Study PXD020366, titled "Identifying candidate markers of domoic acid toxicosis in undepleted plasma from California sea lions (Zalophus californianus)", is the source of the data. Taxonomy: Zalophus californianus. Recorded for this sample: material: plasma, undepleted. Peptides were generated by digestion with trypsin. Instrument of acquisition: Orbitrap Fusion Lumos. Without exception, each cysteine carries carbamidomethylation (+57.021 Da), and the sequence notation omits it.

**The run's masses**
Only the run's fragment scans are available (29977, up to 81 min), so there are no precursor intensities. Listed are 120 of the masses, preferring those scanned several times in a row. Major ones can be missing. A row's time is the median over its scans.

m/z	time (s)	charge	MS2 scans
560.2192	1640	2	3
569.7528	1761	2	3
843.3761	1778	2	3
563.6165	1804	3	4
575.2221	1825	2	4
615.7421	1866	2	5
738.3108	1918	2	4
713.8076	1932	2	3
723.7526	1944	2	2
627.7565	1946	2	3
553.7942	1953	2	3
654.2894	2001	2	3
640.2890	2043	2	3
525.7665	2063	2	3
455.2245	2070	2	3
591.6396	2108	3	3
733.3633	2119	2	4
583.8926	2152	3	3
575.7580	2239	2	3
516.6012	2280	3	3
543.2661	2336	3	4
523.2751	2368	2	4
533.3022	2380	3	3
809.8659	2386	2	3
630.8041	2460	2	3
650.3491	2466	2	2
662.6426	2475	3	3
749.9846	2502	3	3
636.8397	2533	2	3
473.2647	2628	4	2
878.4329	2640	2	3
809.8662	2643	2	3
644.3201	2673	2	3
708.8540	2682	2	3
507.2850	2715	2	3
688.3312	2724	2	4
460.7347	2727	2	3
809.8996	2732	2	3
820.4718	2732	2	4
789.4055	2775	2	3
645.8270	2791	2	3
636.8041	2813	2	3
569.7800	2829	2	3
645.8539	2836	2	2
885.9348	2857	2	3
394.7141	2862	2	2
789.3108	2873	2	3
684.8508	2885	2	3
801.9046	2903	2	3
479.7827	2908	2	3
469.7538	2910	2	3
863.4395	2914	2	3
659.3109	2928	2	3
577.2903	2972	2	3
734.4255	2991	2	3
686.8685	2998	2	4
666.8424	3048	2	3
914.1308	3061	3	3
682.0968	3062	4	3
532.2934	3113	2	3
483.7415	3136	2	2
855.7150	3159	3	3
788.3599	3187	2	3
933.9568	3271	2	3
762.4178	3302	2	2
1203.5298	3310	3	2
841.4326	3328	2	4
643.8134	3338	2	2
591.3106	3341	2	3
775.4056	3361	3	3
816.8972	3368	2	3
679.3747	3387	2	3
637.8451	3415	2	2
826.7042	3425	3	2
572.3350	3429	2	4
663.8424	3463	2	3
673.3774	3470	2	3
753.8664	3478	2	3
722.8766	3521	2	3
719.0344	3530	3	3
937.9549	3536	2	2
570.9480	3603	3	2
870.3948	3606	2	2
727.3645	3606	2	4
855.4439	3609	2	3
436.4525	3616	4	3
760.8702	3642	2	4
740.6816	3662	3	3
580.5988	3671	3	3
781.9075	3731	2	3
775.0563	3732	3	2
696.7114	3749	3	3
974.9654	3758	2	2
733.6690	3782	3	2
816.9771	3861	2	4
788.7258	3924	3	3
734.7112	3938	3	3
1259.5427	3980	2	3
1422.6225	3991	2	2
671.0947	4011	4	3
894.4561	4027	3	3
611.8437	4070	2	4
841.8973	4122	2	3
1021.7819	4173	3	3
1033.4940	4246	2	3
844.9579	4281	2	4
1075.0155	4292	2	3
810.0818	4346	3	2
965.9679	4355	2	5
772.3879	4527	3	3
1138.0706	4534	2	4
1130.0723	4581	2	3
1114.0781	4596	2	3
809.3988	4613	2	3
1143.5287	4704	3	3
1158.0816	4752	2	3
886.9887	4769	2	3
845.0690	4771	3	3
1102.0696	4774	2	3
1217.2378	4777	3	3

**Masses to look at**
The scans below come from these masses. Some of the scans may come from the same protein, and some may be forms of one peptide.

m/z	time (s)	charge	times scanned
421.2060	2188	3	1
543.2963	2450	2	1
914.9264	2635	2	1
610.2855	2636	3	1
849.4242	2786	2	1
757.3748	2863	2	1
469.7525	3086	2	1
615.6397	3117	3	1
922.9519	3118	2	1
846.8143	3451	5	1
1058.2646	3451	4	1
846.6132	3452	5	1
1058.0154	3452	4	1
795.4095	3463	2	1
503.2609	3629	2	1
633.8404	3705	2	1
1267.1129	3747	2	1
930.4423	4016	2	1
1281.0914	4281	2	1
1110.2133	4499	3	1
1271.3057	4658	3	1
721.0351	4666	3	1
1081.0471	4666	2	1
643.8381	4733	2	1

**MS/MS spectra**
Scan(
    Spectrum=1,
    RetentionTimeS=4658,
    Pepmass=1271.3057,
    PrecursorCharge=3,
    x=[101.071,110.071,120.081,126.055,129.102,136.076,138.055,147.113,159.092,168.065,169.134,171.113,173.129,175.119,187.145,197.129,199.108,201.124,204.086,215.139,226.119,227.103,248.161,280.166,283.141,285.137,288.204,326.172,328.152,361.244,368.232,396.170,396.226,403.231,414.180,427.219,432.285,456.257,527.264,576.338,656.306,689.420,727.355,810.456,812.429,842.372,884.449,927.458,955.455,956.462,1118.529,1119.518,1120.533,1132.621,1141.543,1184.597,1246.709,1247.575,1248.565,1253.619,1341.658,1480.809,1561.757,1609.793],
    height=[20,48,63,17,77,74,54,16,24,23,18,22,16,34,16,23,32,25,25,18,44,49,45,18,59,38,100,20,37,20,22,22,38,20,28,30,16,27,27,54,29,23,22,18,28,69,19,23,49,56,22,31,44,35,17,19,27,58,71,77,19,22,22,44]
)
Fragment matches: 147.113: y1; 248.161: y2; 361.244: y3; 432.285: y4; 576.338: y6; 689.420: y7; 1132.621: y11; 285.137: b2; 414.180: b3; 527.264: b4; 656.306: b5; 727.355: b6; 842.372: b7; 955.455: b8; 1118.529: b9; 1247.575: b10; 129.102: y1-H2O; 396.170: b3-H2O; 927.458: a8; 283.141: int(PQG); 396.226: int(PQGI); 101.071: Q immonium; 110.071: H immonium; 120.081: F immonium; 136.076: Y immonium; 956.462: b8 iso1
Likeliest peptide: HFEIEADIYEPQGISTLDAEASFITNDLLGSALTK at M+3
Confidence: fairly high
Source protein: Inter-alpha-trypsin inhibitor heavy chain H3 (ITIH3, A0A6J2CIA4)

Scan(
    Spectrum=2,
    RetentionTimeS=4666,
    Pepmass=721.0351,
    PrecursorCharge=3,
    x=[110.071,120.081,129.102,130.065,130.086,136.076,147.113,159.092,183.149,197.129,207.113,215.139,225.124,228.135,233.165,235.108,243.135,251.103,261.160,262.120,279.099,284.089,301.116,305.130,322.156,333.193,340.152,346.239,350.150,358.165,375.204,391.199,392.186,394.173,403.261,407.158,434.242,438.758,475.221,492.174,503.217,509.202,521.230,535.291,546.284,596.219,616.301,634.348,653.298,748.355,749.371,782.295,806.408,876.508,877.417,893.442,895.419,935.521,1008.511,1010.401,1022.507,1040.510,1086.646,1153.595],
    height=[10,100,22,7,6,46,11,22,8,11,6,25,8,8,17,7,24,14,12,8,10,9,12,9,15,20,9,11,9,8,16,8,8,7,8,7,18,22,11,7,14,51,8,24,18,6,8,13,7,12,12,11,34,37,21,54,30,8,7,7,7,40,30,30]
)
Fragment matches: 147.113: y1; 333.193: y2; 434.242: y3; 535.291: y4; 806.408: y7; 893.442: y8; 1040.510: y9; 1153.595: y10; 243.135: b2; 358.165: b3; 521.230: b4; 748.355: b6; 895.419: b7; 1008.511: b8; 129.102: y1-H2O; 130.086: y1-NH3; 1022.507: y9-H2O; 225.124: b2-H2O; 340.152: b3-H2O; 503.217: b4-H2O; 616.301: b5-H2O; 877.417: b7-H2O; 215.139: a2; 207.113: int(FS-CO); 228.135: int(LN); 233.165: int(FI-CO); 235.108: int(FS); 251.103: int(DY-CO); 261.160: int(FI); 262.120: int(NF); 279.099: int(DY); 375.204: int(LNF); 391.199: int(YLN); 392.186: int(LDY); 407.158: int(FSGD); 120.081: F immonium; 136.076: Y immonium; 159.092: W immonium
Likeliest peptide: ELDYLNFILFSGDVTTWK
Confidence: high
Source protein: Inter-alpha-trypsin inhibitor heavy chain H3 (ITIH3, A0A6J2CIA4)

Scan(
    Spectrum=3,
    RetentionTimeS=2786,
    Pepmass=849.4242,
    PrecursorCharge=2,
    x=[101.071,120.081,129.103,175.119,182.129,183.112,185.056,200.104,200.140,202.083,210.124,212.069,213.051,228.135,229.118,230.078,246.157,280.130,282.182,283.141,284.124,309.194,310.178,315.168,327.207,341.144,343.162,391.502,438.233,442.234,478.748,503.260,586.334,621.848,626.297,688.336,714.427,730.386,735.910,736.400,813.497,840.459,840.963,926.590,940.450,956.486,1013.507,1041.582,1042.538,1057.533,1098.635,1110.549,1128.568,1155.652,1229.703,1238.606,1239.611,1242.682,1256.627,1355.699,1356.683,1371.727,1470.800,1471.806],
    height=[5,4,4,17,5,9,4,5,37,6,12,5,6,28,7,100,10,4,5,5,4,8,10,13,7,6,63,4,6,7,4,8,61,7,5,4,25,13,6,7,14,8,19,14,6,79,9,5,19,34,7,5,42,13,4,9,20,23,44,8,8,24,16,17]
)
Fragment matches: 175.119: y1; 246.157: y2; 503.260: y4; 730.386: y6; 956.486: y8; 478.748: y8++; 1057.533: y9; 1128.568: y10; 1256.627: y11; 1355.699: y12; 230.078: b2; 343.162: b3; 442.234: b4; 1110.549: y10-H2O; 1238.606: y11-H2O; 1239.611: y11-NH3; 212.069: b2-H2O; 213.051: b2-NH3; 202.083: a2; 315.168: a3; 200.104: int(QA); 200.140: int(NL-CO); 228.135: int(NL); 341.144: int(PEN); 101.071: Q immonium
Likeliest peptide: DNLVQATPENIQEAR
Confidence: high
Source protein: Inter-alpha-trypsin inhibitor heavy chain H3 (ITIH3, A0A6J2CIA4)

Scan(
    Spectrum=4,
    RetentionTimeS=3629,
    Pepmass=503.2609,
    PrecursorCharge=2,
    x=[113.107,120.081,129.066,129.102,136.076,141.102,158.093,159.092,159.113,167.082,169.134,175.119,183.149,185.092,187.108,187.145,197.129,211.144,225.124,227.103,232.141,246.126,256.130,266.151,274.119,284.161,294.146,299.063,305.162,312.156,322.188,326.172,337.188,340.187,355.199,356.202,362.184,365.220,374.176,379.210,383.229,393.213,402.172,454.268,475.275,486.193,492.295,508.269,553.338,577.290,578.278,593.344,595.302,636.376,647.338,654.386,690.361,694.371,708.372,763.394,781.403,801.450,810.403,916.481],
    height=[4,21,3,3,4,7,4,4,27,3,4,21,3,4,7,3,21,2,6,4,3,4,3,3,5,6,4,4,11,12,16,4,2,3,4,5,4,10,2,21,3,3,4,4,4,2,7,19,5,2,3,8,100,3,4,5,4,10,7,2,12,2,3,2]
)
Fragment matches: nothing assigned
Likeliest peptide: not identified

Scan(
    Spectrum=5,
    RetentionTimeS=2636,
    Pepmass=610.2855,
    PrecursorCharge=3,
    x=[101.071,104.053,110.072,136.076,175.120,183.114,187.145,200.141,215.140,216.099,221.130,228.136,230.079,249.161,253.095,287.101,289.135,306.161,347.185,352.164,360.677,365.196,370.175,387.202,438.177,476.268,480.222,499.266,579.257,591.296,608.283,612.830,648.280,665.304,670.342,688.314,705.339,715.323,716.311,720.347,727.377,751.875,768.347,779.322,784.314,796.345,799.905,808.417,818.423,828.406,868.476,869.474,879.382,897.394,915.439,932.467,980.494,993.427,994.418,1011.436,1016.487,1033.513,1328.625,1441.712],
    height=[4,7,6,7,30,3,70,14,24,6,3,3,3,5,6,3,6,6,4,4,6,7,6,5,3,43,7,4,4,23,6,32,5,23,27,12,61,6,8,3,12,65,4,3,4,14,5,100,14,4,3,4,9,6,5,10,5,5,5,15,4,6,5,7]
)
Fragment matches: 175.120: y1; 306.161: y2; 476.268: y4; 591.296: y5; 705.339: y6; 818.423: y7; 932.467: y8; 1033.513: y9; 228.136: b2; 365.196: b3; 480.222: b4; 608.283: b5; 665.304: b6; 796.345: b7; 897.394: b8; 1011.436: b9; 289.135: y2-NH3; 688.314: y6-NH3; 915.439: y8-NH3; 1016.487: y9-NH3; 347.185: b3-H2O; 648.280: b6-NH3; 779.322: b7-NH3; 879.382: b8-H2O; 993.427: b9-H2O; 994.418: b9-NH3; 200.141: a2; 768.347: a7; 216.099: int(TN); 230.079: int(ND); 253.095: int(HD); 287.101: int(NDG); 438.177: int(HDQG); 101.071: Q immonium; 104.053: M immonium; 110.072: H immonium
Likeliest peptide: NIHDQGMTNINDGLMR
Confidence: high
Source protein: Inter-alpha-trypsin inhibitor heavy chain H3 (ITIH3, A0A6J2CIA4)

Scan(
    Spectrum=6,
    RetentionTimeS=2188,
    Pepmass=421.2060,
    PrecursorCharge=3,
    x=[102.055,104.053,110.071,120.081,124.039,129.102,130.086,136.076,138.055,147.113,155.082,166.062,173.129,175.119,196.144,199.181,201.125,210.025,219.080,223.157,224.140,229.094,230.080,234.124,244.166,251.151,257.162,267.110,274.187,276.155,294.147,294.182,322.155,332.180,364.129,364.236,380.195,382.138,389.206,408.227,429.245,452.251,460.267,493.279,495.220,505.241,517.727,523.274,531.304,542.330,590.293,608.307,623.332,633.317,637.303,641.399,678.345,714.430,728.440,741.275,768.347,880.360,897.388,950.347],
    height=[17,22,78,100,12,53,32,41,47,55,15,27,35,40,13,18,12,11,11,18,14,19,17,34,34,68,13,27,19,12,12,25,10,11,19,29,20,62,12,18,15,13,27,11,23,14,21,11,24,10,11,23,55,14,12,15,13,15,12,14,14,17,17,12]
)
Fragment matches: 147.113: y1; 294.182: y2; 408.227: y3; 768.347: y6; 897.388: y7; 517.727: y8++; 364.236: b3; 493.279: b4; 608.307: b5; 129.102: y1-H2O; 130.086: y1-NH3; 505.241: y4-NH3; 880.360: y7-NH3; 590.293: b5-H2O; 199.181: a2; 364.129: int(HED-H2O); 380.195: int(LHE); 382.138: int(HED); 495.220: int(LHED); 102.055: E immonium; 104.053: M immonium; 110.071: H immonium; 120.081: F immonium
Likeliest peptide: LLHEDMNNFK at M+1
Confidence: high
Source protein: Inter-alpha-trypsin inhibitor heavy chain H3 (ITIH3, A0A6J2CIA4)

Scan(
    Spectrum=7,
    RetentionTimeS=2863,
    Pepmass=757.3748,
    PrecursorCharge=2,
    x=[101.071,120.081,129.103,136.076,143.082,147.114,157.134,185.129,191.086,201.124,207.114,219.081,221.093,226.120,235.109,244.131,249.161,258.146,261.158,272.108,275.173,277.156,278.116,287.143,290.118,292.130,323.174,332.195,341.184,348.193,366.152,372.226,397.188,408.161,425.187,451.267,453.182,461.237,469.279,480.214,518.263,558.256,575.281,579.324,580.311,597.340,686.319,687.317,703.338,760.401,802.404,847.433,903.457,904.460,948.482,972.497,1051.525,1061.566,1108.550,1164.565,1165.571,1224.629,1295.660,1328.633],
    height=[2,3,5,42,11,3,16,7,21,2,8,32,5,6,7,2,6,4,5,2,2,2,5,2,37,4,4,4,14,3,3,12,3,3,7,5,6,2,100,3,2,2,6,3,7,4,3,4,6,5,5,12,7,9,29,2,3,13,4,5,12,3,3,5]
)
Fragment matches: 147.114: y1; 275.173: y2; 372.226: y3; 469.279: y4; 597.340: y5; 760.401: y6; 847.433: y7; 948.482: y8; 1061.566: y9; 1224.629: y10; 1295.660: y11; 219.081: b2; 290.118: b3; 453.182: b4; 129.103: y1-H2O; 258.146: y2-NH3; 451.267: y4-H2O; 580.311: y5-NH3; 272.108: b3-H2O; 191.086: a2; 425.187: a4; 207.114: int(AY-CO); 226.120: int(QP); 235.109: int(AY); 249.161: int(YL-CO); 277.156: int(YL); 292.130: int(YQ); 323.174: int(QPP); 348.193: int(AYL); 366.152: int(MAY); 480.214: int(TSYQ); 101.071: Q immonium; 136.076: Y immonium
Likeliest peptide: SMAYLTSYQPPQK
Confidence: high
Source protein: Inter-alpha-trypsin inhibitor heavy chain H3 (ITIH3, A0A6J2CIA4)

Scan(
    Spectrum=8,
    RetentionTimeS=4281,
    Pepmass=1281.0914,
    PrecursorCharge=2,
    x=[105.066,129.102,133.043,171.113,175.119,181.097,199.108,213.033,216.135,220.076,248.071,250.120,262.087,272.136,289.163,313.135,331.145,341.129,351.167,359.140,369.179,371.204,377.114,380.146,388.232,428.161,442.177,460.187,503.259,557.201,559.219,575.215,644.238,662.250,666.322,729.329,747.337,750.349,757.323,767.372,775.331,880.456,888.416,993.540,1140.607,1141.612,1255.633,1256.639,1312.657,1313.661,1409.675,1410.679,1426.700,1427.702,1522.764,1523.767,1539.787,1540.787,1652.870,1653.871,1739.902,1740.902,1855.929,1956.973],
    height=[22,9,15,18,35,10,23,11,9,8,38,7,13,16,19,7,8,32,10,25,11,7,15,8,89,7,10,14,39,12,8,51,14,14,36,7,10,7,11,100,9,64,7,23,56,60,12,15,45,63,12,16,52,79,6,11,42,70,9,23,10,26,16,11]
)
Fragment matches: 175.119: y1; 289.163: y2; 388.232: y3; 503.259: y4; 666.322: y5; 767.372: y6; 880.456: y7; 993.540: y8; 1140.607: y9; 1255.633: y10; 1312.657: y11; 1426.700: y12; 1539.787: y13; 1652.870: y14; 1739.902: y15; 248.071: b2; 272.136: y2-NH3; 371.204: y3-NH3; 750.349: y6-NH3; 1409.675: y12-NH3; 1522.764: y13-NH3; 428.161: b4-H2O; 220.076: a2; 171.113: int(PT-CO); 181.097: int(PT-H2O); 199.108: int(PT); 262.087: int(TC); 341.129: int(CPT-H2O); 359.140: int(CPT); 377.114: int(CTD); 380.146: int(TYD); 460.187: int(PTCT); 575.215: int(PTCTD); 662.250: int(PTCTDS); 133.043: C(cam) immonium; 1141.612: y9 iso1; 1256.639: y10 iso1; 1313.661: y11 iso1; 1410.679: y12-NH3 iso1; 1427.702: y12 iso1; 1523.767: y13-NH3 iso1; 1540.787: y13 iso1
Likeliest peptide: SCPTCTDSLLNGDFIITYDVNR
Confidence: high
Source protein: Inter-alpha-trypsin inhibitor heavy chain H3 (ITIH3, A0A6J2CIA4)

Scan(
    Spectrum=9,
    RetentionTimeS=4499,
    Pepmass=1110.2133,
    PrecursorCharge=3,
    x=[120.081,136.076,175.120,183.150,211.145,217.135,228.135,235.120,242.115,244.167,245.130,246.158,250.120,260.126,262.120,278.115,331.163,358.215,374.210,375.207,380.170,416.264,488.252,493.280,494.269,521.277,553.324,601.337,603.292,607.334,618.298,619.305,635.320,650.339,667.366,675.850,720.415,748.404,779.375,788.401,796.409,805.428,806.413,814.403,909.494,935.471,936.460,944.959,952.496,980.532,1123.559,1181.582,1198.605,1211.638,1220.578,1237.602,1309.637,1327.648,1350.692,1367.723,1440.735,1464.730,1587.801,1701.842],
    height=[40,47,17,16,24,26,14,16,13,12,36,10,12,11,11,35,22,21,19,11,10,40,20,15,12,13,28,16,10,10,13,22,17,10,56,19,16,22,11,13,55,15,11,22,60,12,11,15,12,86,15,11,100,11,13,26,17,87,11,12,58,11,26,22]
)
Fragment matches: 175.120: y1; 246.158: y2; 416.264: y4; 553.324: y5; 667.366: y6; 796.409: y7; 909.494: y8; 980.532: y9; 1198.605: y11; 1327.648: y12; 1440.735: y13; 1587.801: y14; 1701.842: y15; 245.130: b2; 358.215: b3; 521.277: b4; 635.320: b5; 748.404: b6; 805.428: b7; 952.496: b8; 1123.559: b10; 1237.602: b11; 1350.692: b12; 1464.730: b13; 650.339: y6-NH3; 779.375: y7-NH3; 1181.582: y11-NH3; 1309.637: y12-H2O; 618.298: b5-NH3; 788.401: b7-NH3; 935.471: b8-NH3; 1220.578: b11-NH3; 217.135: a2; 493.280: a4; 720.415: a6; 183.150: int(PL-CO); 211.145: int(PL); 228.135: int(NL); 250.120: int(YN-CO); 262.120: int(NF); 278.115: int(YN); 374.210: int(PLY); 375.207: int(NFL); 488.252: int(PLYN); 601.337: int(PLYNL); 120.081: F immonium; 136.076: Y immonium
Likeliest peptide: FPLYNLGFGNNLNYNFLESMALENHGLAR
Confidence: low
Other contenders: PFLYNLGFGNNLNYNFLESMALENHGLAR (low)
Source protein: Inter-alpha-trypsin inhibitor heavy chain H3 (ITIH3, A0A6J2CIA4), if the peptide is right
Probable second peptide in the scan: STAAVSTYAGVFTDQLLSM(ox)LK, charge 2, m/z 1110.07; its peaks: 260.126: b3; 331.163: b4; 494.269: y4; 1211.638: y10; 1367.723: y12

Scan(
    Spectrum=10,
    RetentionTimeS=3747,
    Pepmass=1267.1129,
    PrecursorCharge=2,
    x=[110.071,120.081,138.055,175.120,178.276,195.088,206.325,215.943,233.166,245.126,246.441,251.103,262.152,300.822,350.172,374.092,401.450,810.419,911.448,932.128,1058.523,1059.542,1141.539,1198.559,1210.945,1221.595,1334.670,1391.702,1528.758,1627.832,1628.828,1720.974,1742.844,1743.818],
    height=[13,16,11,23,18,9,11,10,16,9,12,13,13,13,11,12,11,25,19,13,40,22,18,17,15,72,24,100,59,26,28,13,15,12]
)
Fragment matches: nothing assigned
Likeliest peptide: unidentified

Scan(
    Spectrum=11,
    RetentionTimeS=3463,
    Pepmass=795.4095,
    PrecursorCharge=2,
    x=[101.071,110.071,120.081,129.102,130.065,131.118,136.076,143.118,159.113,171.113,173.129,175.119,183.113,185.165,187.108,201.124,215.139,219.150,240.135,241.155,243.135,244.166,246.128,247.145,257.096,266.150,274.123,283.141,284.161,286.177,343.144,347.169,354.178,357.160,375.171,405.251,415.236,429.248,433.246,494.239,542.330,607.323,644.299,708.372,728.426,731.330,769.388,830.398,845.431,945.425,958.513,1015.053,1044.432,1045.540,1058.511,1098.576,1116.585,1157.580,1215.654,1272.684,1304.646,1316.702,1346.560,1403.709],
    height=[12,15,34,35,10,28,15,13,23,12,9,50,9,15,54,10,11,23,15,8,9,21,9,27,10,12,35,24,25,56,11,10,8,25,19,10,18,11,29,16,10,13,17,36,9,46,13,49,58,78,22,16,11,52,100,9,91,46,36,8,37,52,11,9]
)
Fragment matches: 175.119: y1; 644.299: y6; 731.330: y7; 830.398: y8; 945.425: y9; 1058.511: y10; 1157.580: y11; 1304.646: y12; 1403.709: y13; 187.108: b2; 286.177: b3; 433.246: b4; 357.160: y7-H2O++; 415.236: b4-H2O; 159.113: a2; 405.251: a4; 219.150: int(VF-CO); 247.145: int(VF); 110.071: H immonium; 120.081: F immonium
Likeliest peptide: SVVFVIDVSGSMHGR
Confidence: high
Source protein: Inter-alpha-trypsin inhibitor heavy chain H3 (ITIH3, A0A6J2CIA4)

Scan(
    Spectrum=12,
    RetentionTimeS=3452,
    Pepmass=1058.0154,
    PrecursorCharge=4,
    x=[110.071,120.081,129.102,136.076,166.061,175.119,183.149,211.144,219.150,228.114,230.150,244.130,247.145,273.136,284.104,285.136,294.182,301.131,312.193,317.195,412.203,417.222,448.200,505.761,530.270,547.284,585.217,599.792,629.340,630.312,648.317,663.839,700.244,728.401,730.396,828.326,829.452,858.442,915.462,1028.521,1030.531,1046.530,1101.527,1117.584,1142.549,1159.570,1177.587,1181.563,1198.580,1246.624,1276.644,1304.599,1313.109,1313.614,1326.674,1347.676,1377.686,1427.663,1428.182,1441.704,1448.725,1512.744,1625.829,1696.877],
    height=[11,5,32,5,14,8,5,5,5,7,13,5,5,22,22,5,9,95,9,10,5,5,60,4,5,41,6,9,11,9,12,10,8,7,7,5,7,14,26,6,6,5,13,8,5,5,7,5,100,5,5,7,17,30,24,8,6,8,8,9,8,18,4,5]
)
Fragment matches: 175.119: y1; 317.195: y3; 547.284: y5; 915.462: y9; 1101.527: y11; 1198.580: y12; 599.792: y12++; 1326.674: y13; 663.839: y13++; 1441.704: y14; 1512.744: y15; 1625.829: y16; 1696.877: y17; 1142.549: y22++; 1313.109: y25++; 1427.663: y27++; 301.131: b2; 448.200: b3; 648.317: b5; 858.442: b7; 1046.530: b9; 1177.587: b10; 1276.644: b11; 1030.531: b18++; 530.270: y5-NH3; 1181.563: y12-NH3; 1304.599: y25-NH3++; 630.312: b5-H2O; 1028.521: b9-H2O; 1159.570: b10-H2O; 273.136: a2; 183.149: int(PL-CO); 211.144: int(PL); 219.150: int(FV-CO); 230.150: int(TK); 244.130: int(DK); 247.145: int(FV); 285.136: int(HF); 294.182: int(TPL-H2O); 312.193: int(TPL); 585.217: int(PEDNE); 629.340: int(PLTSMV); 700.244: int(PEDNED); 110.071: H immonium; 120.081: F immonium; 136.076: Y immonium; 1313.614: y25++ iso1
Likeliest peptide: YHFVTPLTSMVVTKPEDNEDQTAIADKPGEGPVDTEAAR
Confidence: high
Source protein: Inter-alpha-trypsin inhibitor heavy chain H3 (ITIH3, A0A6J2CIA4)
Probable second peptide in the scan: VYCDMTTESGGWTVIQNR, charge 2, m/z 1058.97; its peaks: 417.222: y3; 1117.584: y10; 1246.624: y11; 1347.676: y12; 1448.725: y13

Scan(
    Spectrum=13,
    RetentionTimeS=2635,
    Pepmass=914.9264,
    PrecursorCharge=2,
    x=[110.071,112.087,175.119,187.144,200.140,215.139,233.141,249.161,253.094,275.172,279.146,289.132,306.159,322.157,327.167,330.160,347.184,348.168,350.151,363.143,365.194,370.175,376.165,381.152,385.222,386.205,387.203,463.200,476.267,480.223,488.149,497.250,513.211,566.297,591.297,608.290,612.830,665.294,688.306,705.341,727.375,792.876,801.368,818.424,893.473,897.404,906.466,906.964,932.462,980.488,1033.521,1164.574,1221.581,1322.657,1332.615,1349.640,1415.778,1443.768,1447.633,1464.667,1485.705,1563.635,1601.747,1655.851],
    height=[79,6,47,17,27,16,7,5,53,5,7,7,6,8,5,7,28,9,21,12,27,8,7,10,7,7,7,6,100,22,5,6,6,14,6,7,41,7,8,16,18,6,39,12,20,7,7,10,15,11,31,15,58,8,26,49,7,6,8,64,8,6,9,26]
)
Same neutral mass as scan 5, at another charge and at about the same time. Shared peaks include that scan's y1, y2, y4, y5, y6, y7, y8 and y9.
Fragment matches: 175.119: y1; 306.159: y2; 476.267: y4; 591.297: y5; 705.341: y6; 818.424: y7; 932.462: y8; 1033.521: y9; 1164.574: y10; 1221.581: y11; 1349.640: y12; 1464.667: y13; 1601.747: y14; 801.368: y14++; 365.194: b3; 480.223: b4; 608.290: b5; 665.294: b6; 897.404: b8; 289.132: y2-NH3; 688.306: y6-NH3; 1332.615: y12-NH3; 1447.633: y13-NH3; 347.184: b3-H2O; 348.168: b3-NH3; 463.200: b4-NH3; 200.140: a2; 253.094: int(HD); 381.152: int(HDQ); 110.071: H immonium; 112.087: R-NH3 immonium
Likeliest peptide: NIHDQGMTNINDGLMR
Confidence: high
Source protein: Inter-alpha-trypsin inhibitor heavy chain H3 (ITIH3, A0A6J2CIA4)

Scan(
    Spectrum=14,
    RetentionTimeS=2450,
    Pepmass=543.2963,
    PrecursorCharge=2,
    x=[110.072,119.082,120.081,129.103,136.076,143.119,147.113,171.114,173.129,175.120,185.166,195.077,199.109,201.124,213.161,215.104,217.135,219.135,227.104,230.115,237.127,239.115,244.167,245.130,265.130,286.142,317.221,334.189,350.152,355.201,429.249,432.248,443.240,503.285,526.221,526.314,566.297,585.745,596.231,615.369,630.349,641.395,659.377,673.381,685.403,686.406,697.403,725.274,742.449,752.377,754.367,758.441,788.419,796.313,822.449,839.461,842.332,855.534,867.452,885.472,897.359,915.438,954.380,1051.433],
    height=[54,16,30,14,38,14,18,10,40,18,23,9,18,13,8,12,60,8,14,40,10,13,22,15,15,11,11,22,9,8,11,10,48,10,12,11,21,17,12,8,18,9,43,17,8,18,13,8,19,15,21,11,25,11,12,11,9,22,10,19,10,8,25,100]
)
Fragment matches: 147.113: y1; 317.221: y3; 432.248: y4; 503.285: y5; 659.377: y7; 788.419: y8; 885.472: y9; 443.240: y9++; 201.124: b2; 129.103: y1-H2O; 173.129: a2; 286.142: int(EGV)
Likeliest peptide: SLPEGVAN(deam)GIK
Confidence: high
Source protein: Inter-alpha-trypsin inhibitor heavy chain H3 (ITIH3, A0A6J2CIA4)

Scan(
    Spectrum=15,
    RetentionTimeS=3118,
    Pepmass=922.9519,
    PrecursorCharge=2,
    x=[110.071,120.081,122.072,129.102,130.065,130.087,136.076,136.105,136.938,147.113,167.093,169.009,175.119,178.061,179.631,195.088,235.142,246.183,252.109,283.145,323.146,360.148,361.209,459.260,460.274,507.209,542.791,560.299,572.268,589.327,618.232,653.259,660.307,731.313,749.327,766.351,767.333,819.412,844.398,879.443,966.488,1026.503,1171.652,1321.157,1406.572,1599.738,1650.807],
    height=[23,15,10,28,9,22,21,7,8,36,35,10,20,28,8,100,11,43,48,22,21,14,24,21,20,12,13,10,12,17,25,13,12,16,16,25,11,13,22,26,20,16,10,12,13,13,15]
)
Fragment matches: 147.113: y1; 246.183: y2; 361.209: y3; 460.274: y4; 589.327: y5; 819.412: y7; 966.488: y8; 1650.807: y15; 195.088: b2; 252.109: b3; 323.146: b4; 653.259: b7; 766.351: b8; 879.443: b9; 1026.503: b10; 1599.738: b15; 129.102: y1-H2O; 130.087: y1-NH3; 749.327: b8-NH3; 167.093: a2; 507.209: int(FTEE); 110.071: H immonium; 120.081: F immonium
Likeliest peptide: GHGATNDLIFTEEVDVK
Confidence: high
Source protein: Inter-alpha-trypsin inhibitor heavy chain H3 (ITIH3, A0A6J2CIA4)

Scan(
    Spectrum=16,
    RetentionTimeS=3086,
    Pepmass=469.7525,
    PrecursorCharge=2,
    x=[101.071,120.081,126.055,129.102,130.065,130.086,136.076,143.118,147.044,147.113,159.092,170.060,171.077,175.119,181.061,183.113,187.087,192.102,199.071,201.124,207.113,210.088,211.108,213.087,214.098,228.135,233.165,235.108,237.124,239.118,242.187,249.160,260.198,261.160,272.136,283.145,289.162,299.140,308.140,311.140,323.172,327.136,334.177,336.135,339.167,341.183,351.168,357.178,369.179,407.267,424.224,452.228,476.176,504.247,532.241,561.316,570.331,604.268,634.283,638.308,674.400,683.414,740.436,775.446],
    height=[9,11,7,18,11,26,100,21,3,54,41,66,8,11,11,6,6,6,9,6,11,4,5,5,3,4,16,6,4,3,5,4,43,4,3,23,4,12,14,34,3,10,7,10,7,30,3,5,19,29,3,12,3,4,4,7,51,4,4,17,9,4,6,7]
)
Fragment matches: nothing assigned
Likeliest peptide: not identified

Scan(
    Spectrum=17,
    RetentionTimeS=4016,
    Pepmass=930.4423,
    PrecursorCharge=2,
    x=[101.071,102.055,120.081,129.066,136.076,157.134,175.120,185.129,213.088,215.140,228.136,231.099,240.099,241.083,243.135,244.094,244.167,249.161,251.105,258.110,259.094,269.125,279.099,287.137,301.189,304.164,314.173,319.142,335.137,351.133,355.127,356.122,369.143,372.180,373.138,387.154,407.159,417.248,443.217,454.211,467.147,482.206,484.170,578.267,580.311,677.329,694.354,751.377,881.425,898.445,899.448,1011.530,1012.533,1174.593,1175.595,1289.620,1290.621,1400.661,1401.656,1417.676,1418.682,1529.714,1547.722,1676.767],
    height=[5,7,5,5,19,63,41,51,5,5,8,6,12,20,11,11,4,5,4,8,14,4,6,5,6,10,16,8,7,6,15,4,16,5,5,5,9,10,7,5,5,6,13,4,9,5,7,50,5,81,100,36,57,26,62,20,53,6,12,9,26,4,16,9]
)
Fragment matches: 175.120: y1; 304.164: y2; 417.248: y3; 580.311: y4; 694.354: y5; 751.377: y6; 898.445: y7; 1011.530: y8; 1174.593: y9; 1289.620: y10; 1417.676: y11; 185.129: b2; 314.173: b3; 443.217: b4; 287.137: y2-NH3; 677.329: y5-NH3; 881.425: y7-NH3; 1400.661: y11-NH3; 157.134: a2; 215.140: int(LE-CO); 231.099: int(EE-CO); 240.099: int(EQ-H2O); 241.083: int(EE-H2O); 243.135: int(LE); 244.094: int(QD); 251.105: int(DY-CO); 258.110: int(EQ); 259.094: int(EE); 279.099: int(DY); 319.142: int(FGN); 335.137: int(GNY); 355.127: int(EQD-H2O); 369.143: int(EEQ-H2O); 372.180: int(LEE); 373.138: int(EQD); 387.154: int(EEQ); 407.159: int(QDY); 482.206: int(FGNY); 101.071: Q immonium; 102.055: E immonium; 120.081: F immonium; 136.076: Y immonium
Likeliest peptide: ALEEQDYIFGNYIER
Confidence: high
Source protein: Inter-alpha-trypsin inhibitor heavy chain H3 (ITIH3, A0A6J2CIA4)

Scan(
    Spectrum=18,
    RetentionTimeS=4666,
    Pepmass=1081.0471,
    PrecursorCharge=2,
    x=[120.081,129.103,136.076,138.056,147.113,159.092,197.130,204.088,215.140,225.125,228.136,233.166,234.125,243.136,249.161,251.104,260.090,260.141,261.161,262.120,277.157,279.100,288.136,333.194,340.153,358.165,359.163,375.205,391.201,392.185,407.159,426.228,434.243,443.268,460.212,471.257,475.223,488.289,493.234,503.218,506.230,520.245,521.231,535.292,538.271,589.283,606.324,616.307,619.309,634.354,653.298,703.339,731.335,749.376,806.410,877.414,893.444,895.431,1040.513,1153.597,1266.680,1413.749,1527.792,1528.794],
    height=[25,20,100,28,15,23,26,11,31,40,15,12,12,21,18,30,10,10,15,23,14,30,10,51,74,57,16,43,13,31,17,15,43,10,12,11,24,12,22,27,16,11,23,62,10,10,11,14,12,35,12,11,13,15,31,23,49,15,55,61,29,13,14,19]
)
The same neutral mass as scan 2, at another charge and at about the same time. The peaks in common include that scan's y1, y2, y3, y4, y7, y8, y9 and y10.
Fragment matches: 147.113: y1; 333.194: y2; 434.243: y3; 535.292: y4; 634.354: y5; 806.410: y7; 893.444: y8; 1040.513: y9; 1153.597: y10; 1266.680: y11; 1413.749: y12; 1527.792: y13; 243.136: b2; 358.165: b3; 521.231: b4; 895.431: b7; 129.103: y1-H2O; 225.125: b2-H2O; 340.153: b3-H2O; 503.218: b4-H2O; 616.307: b5-H2O; 731.335: b6-NH3; 877.414: b7-H2O; 215.140: a2; 493.234: a4; 228.136: int(LN); 233.166: int(FI-CO); 234.125: int(NF-CO); 249.161: int(YL-CO); 251.104: int(DY-CO); 260.090: int(SGD); 260.141: int(TW-CO); 261.161: int(FI); 262.120: int(NF); 277.157: int(YL); 279.100: int(DY); 288.136: int(TW); 375.205: int(LNF); 391.201: int(YLN); 392.185: int(LDY); 407.159: int(FSGD); 488.289: int(LNFI); 506.230: int(DYLN); 538.271: int(YLNF); 120.081: F immonium; 136.076: Y immonium; 159.092: W immonium; 1528.794: y13 iso1
Likeliest peptide: ELDYLNFILFSGDVTTWK
Confidence: high
Source protein: Inter-alpha-trypsin inhibitor heavy chain H3 (ITIH3, A0A6J2CIA4)

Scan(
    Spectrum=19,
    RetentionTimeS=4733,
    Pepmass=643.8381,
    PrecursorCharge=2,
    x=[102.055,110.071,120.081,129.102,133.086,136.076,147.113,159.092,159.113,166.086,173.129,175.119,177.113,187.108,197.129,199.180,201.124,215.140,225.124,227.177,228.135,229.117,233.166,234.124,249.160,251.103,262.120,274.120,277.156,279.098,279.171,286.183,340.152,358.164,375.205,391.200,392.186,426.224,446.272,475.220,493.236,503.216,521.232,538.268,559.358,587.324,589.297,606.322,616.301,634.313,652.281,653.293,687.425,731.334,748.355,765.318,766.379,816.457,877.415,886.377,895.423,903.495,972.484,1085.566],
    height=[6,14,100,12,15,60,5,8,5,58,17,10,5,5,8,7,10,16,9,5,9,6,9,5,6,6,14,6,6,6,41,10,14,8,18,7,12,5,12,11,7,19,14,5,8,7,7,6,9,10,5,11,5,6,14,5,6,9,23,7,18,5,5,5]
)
Relative to scan 18, the neutral mass is about 874.42 Da lighter. The peaks in common include scan 18's b3, b4 and b7. Shifted by that mass: that scan's y10 to 279.171 (y2 here).
Fragment matches: 166.086: y1; 279.171: y2; 358.164: b3; 521.232: b4; 634.313: b5; 748.355: b6; 895.423: b7; 225.124: b2-H2O; 340.152: b3-H2O; 503.216: b4-H2O; 616.301: b5-H2O; 731.334: b6-NH3; 877.415: b7-H2O; 102.055: a1; 215.140: a2; 493.236: a4; 199.180: int(IL-CO); 227.177: int(IL); 228.135: int(LN); 234.124: int(NF-CO); 249.160: int(YL-CO); 251.103: int(DY-CO); 262.120: int(NF); 277.156: int(YL); 279.098: int(DY); 375.205: int(LNF); 391.200: int(YLN); 392.186: int(LDY); 538.268: int(YLNF); 120.081: F immonium; 136.076: Y immonium
Likeliest peptide: ELDYLNFILF
Confidence: high
Source protein: Inter-alpha-trypsin inhibitor heavy chain H3 (ITIH3, A0A6J2CIA4)

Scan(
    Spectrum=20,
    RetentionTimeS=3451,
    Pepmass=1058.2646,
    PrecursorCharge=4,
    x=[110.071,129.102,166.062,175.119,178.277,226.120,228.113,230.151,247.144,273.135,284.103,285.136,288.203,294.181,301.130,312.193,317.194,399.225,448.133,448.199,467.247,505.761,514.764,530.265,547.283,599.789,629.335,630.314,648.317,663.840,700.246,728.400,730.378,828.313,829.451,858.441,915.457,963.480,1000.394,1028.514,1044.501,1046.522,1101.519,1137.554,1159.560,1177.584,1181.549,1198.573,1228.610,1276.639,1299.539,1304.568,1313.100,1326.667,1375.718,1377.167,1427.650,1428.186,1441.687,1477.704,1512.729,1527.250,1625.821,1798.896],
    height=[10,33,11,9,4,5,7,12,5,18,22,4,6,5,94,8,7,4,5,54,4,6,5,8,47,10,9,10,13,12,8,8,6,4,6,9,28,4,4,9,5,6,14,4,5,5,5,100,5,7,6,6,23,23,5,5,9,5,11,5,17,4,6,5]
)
Fragment matches: 175.119: y1; 317.194: y3; 547.283: y5; 915.457: y9; 1044.501: y10; 1101.519: y11; 1198.573: y12; 599.789: y12++; 1326.667: y13; 663.840: y13++; 1441.687: y14; 1512.729: y15; 1625.821: y16; 963.480: y19++; 1313.100: y25++; 1377.167: y26++; 1427.650: y27++; 301.130: b2; 448.199: b3; 648.317: b5; 858.441: b7; 1046.522: b9; 1177.584: b10; 1276.639: b11; 1375.718: b12; 530.265: y5-NH3; 1181.549: y12-NH3; 1304.568: y25-NH3++; 630.314: b5-H2O; 1028.514: b9-H2O; 514.764: b9-H2O++; 1159.560: b10-H2O; 273.135: a2; 230.151: int(TK); 247.144: int(FV); 285.136: int(HF); 294.181: int(TPL-H2O); 312.193: int(TPL); 399.225: int(PLTS); 629.335: int(PLTSMV); 700.246: int(PEDNED); 110.071: H immonium
Likeliest peptide: YHFVTPLTSMVVTKPEDNEDQTAIADKPGEGPVDTEAAR at M+1
Confidence: high
Source protein: Inter-alpha-trypsin inhibitor heavy chain H3 (ITIH3, A0A6J2CIA4)

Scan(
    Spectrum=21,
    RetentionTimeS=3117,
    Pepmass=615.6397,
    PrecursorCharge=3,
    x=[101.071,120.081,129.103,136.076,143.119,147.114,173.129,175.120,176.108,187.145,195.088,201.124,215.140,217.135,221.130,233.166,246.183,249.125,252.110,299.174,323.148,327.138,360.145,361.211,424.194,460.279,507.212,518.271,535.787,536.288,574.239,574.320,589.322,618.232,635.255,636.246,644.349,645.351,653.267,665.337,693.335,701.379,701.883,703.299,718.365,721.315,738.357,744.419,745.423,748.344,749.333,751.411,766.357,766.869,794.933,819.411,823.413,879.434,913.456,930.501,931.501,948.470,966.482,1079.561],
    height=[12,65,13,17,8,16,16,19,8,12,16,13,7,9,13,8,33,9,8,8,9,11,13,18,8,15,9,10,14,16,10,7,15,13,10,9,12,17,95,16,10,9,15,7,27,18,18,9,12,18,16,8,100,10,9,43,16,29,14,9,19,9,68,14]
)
Same neutral mass as scan 15, in a different charge state and at about the same time. Recurring here: scan 15's b9, y1, y2, y3, y4, y5, y7 and y8.
Fragment matches: 147.114: y1; 246.183: y2; 361.211: y3; 460.279: y4; 589.322: y5; 718.365: y6; 819.411: y7; 966.482: y8; 1079.561: y9; 195.088: b2; 252.110: b3; 323.148: b4; 424.194: b5; 653.267: b7; 327.138: b7++; 766.357: b8; 879.434: b9; 129.103: y1-H2O; 948.470: y8-H2O; 635.255: b7-H2O; 636.246: b7-NH3; 748.344: b8-H2O; 738.357: a8; 221.130: int(FT-CO); 249.125: int(FT); 507.212: int(FTEE); 120.081: F immonium
Likeliest peptide: GHGATNDLIFTEEVDVK
Confidence: high
Source protein: Inter-alpha-trypsin inhibitor heavy chain H3 (ITIH3, A0A6J2CIA4)

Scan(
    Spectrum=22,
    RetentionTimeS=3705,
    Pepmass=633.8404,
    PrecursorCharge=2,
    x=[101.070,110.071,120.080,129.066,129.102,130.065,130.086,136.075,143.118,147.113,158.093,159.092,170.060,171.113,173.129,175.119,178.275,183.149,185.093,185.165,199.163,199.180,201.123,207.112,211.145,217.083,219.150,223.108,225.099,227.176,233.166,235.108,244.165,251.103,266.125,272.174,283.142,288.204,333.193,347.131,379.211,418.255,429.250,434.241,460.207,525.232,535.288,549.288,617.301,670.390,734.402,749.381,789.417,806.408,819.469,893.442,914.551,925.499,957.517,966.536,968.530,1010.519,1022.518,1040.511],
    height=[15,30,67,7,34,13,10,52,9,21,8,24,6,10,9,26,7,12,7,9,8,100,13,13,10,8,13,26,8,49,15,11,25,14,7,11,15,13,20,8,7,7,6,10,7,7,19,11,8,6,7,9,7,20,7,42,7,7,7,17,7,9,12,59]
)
Compared with scan 18, this peptide measures about 894.41 Da lighter. The peaks in common include that scan's y1, y2, y3, y4, y7, y8 and y9.
Fragment matches: 147.113: y1; 333.193: y2; 434.241: y3; 535.288: y4; 749.381: y6; 806.408: y7; 893.442: y8; 1040.511: y9; 227.176: b2; 129.102: y1-H2O; 130.086: y1-NH3; 199.180: a2; 173.129: int(VT-CO); 201.123: int(VT); 207.112: int(FS-CO); 235.108: int(FS); 120.080: F immonium; 159.092: W immonium
Likeliest peptide: ILFSGDVTTWK
Confidence: high
Source protein: Inter-alpha-trypsin inhibitor heavy chain H3 (ITIH3, A0A6J2CIA4)

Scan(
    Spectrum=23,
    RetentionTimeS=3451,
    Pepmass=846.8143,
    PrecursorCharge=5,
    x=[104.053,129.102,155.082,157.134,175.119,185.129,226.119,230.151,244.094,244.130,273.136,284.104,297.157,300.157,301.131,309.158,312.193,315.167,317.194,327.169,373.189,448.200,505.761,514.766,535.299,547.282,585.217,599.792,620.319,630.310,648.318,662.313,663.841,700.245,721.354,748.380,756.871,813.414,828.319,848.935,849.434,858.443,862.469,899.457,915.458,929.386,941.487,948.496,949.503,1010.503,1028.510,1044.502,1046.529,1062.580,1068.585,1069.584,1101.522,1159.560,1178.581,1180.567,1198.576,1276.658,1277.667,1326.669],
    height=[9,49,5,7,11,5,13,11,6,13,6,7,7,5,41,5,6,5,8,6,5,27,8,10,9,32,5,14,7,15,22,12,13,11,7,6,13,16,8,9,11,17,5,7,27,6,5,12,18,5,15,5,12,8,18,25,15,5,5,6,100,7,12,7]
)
Fragment matches: 175.119: y1; 317.194: y3; 547.282: y5; 662.313: y6; 915.458: y9; 1044.502: y10; 1101.522: y11; 1198.576: y12; 599.792: y12++; 1326.669: y13; 663.841: y13++; 721.354: y14++; 756.871: y15++; 813.414: y16++; 848.935: y17++; 899.457: y18++; 301.131: b2; 448.200: b3; 648.318: b5; 373.189: b6++; 1046.529: b9; 1180.567: y12-H2O; 630.310: b5-H2O; 941.487: b8-H2O; 514.766: b9-H2O++; 1159.560: b10-H2O; 273.136: a2; 620.319: a5; 155.082: int(PG); 157.134: int(AI-CO); 185.129: int(AI); 230.151: int(TK); 244.094: int(NE); 244.130: int(DK); 300.157: int(IAD); 312.193: int(TPL); 315.167: int(ADK); 585.217: int(PEDNE); 700.245: int(PEDNED); 104.053: M immonium; 849.434: y17++ iso1
Likeliest peptide: YHFVTPLTSMVVTKPEDNEDQTAIADKPGEGPVDTEAAR at M+1
Confidence: fairly high
Source protein: Inter-alpha-trypsin inhibitor heavy chain H3 (ITIH3, A0A6J2CIA4)

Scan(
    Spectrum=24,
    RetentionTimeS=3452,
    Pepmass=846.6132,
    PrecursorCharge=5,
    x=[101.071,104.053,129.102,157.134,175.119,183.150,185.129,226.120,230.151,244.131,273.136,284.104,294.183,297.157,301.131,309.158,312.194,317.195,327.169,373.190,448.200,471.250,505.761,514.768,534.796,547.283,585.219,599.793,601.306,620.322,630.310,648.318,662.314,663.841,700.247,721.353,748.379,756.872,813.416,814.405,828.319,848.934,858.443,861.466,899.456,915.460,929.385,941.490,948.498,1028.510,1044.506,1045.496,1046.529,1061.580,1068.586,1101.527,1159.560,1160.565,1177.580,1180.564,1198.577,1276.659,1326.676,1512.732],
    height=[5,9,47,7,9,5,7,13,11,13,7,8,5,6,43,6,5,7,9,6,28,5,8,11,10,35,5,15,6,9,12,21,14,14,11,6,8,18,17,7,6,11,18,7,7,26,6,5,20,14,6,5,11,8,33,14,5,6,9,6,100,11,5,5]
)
Same neutral mass as scan 12, in a different charge state and at about the same time. Recurring here: that scan's y5, y9, y11, y12, y12++, y13, y13++ and y15.
Fragment matches: 175.119: y1; 317.195: y3; 547.283: y5; 662.314: y6; 915.460: y9; 1044.506: y10; 1101.527: y11; 1198.577: y12; 599.793: y12++; 1326.676: y13; 663.841: y13++; 721.353: y14++; 1512.732: y15; 756.872: y15++; 813.416: y16++; 848.934: y17++; 899.456: y18++; 301.131: b2; 448.200: b3; 648.318: b5; 373.190: b6++; 1046.529: b9; 1177.580: b10; 1276.659: b11; 1180.564: y12-H2O; 630.310: b5-H2O; 941.490: b8-H2O; 471.250: b8-H2O++; 514.768: b9-H2O++; 1159.560: b10-H2O; 273.136: a2; 620.322: a5; 157.134: int(AI-CO); 185.129: int(AI); 230.151: int(TK); 244.131: int(DK); 294.183: int(TPL-H2O); 312.194: int(TPL); 585.219: int(PEDNE); 700.247: int(PEDNED); 101.071: Q immonium; 104.053: M immonium; 1160.565: b10-H2O iso1
Likeliest peptide: YHFVTPLTSMVVTKPEDNEDQTAIADKPGEGPVDTEAAR
Confidence: high
Source protein: Inter-alpha-trypsin inhibitor heavy chain H3 (ITIH3, A0A6J2CIA4)

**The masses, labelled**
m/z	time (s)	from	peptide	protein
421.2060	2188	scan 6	LLHEDMNNFK at M+1	ITIH3
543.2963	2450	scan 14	SLPEGVAN(deam)GIK	ITIH3
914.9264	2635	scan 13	NIHDQGMTNINDGLMR	ITIH3
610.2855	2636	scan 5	NIHDQGMTNINDGLMR	ITIH3
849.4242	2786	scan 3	DNLVQATPENIQEAR	ITIH3
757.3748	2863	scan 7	SMAYLTSYQPPQK	ITIH3
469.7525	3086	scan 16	unlabelled	-
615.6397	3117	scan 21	GHGATNDLIFTEEVDVK	ITIH3
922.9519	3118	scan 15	GHGATNDLIFTEEVDVK	ITIH3
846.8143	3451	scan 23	YHFVTPLTSMVVTKPEDNEDQTAIADKPGEGPVDTEAAR at M+1	ITIH3
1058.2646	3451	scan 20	YHFVTPLTSMVVTKPEDNEDQTAIADKPGEGPVDTEAAR at M+1	ITIH3
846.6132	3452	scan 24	YHFVTPLTSMVVTKPEDNEDQTAIADKPGEGPVDTEAAR	ITIH3
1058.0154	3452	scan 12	YHFVTPLTSMVVTKPEDNEDQTAIADKPGEGPVDTEAAR	ITIH3
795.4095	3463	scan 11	SVVFVIDVSGSMHGR	ITIH3
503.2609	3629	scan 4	unlabelled	-
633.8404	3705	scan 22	ILFSGDVTTWK	ITIH3
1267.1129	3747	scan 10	unlabelled	-
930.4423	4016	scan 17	ALEEQDYIFGNYIER	ITIH3
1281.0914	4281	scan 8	SCPTCTDSLLNGDFIITYDVNR	ITIH3
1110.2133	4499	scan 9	FPLYNLGFGNNLNYNFLESMALENHGLAR (uncertain)	ITIH3, if the peptide is right
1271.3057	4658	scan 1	HFEIEADIYEPQGISTLDAEASFITNDLLGSALTK at M+3	ITIH3
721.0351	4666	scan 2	ELDYLNFILFSGDVTTWK	ITIH3
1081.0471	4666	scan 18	ELDYLNFILFSGDVTTWK	ITIH3
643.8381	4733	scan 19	ELDYLNFILF	ITIH3

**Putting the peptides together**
- Scans 1, 2, 3, 5, 6, 7, 8, 11, 12, 13, 14, 15, 17, 18, 19, 20, 21, 22, 23 and 24: 14 peptides of Inter-alpha-trypsin inhibitor heavy chain H3 (ITIH3, A0A6J2CIA4). These scans cover residues 34-44, 181-215, 235-256, 284-298, 316-348, 353-368, 507-516, 521-537, 542-556 and 592-643 of its 891 residues. Scan 9 may belong here too.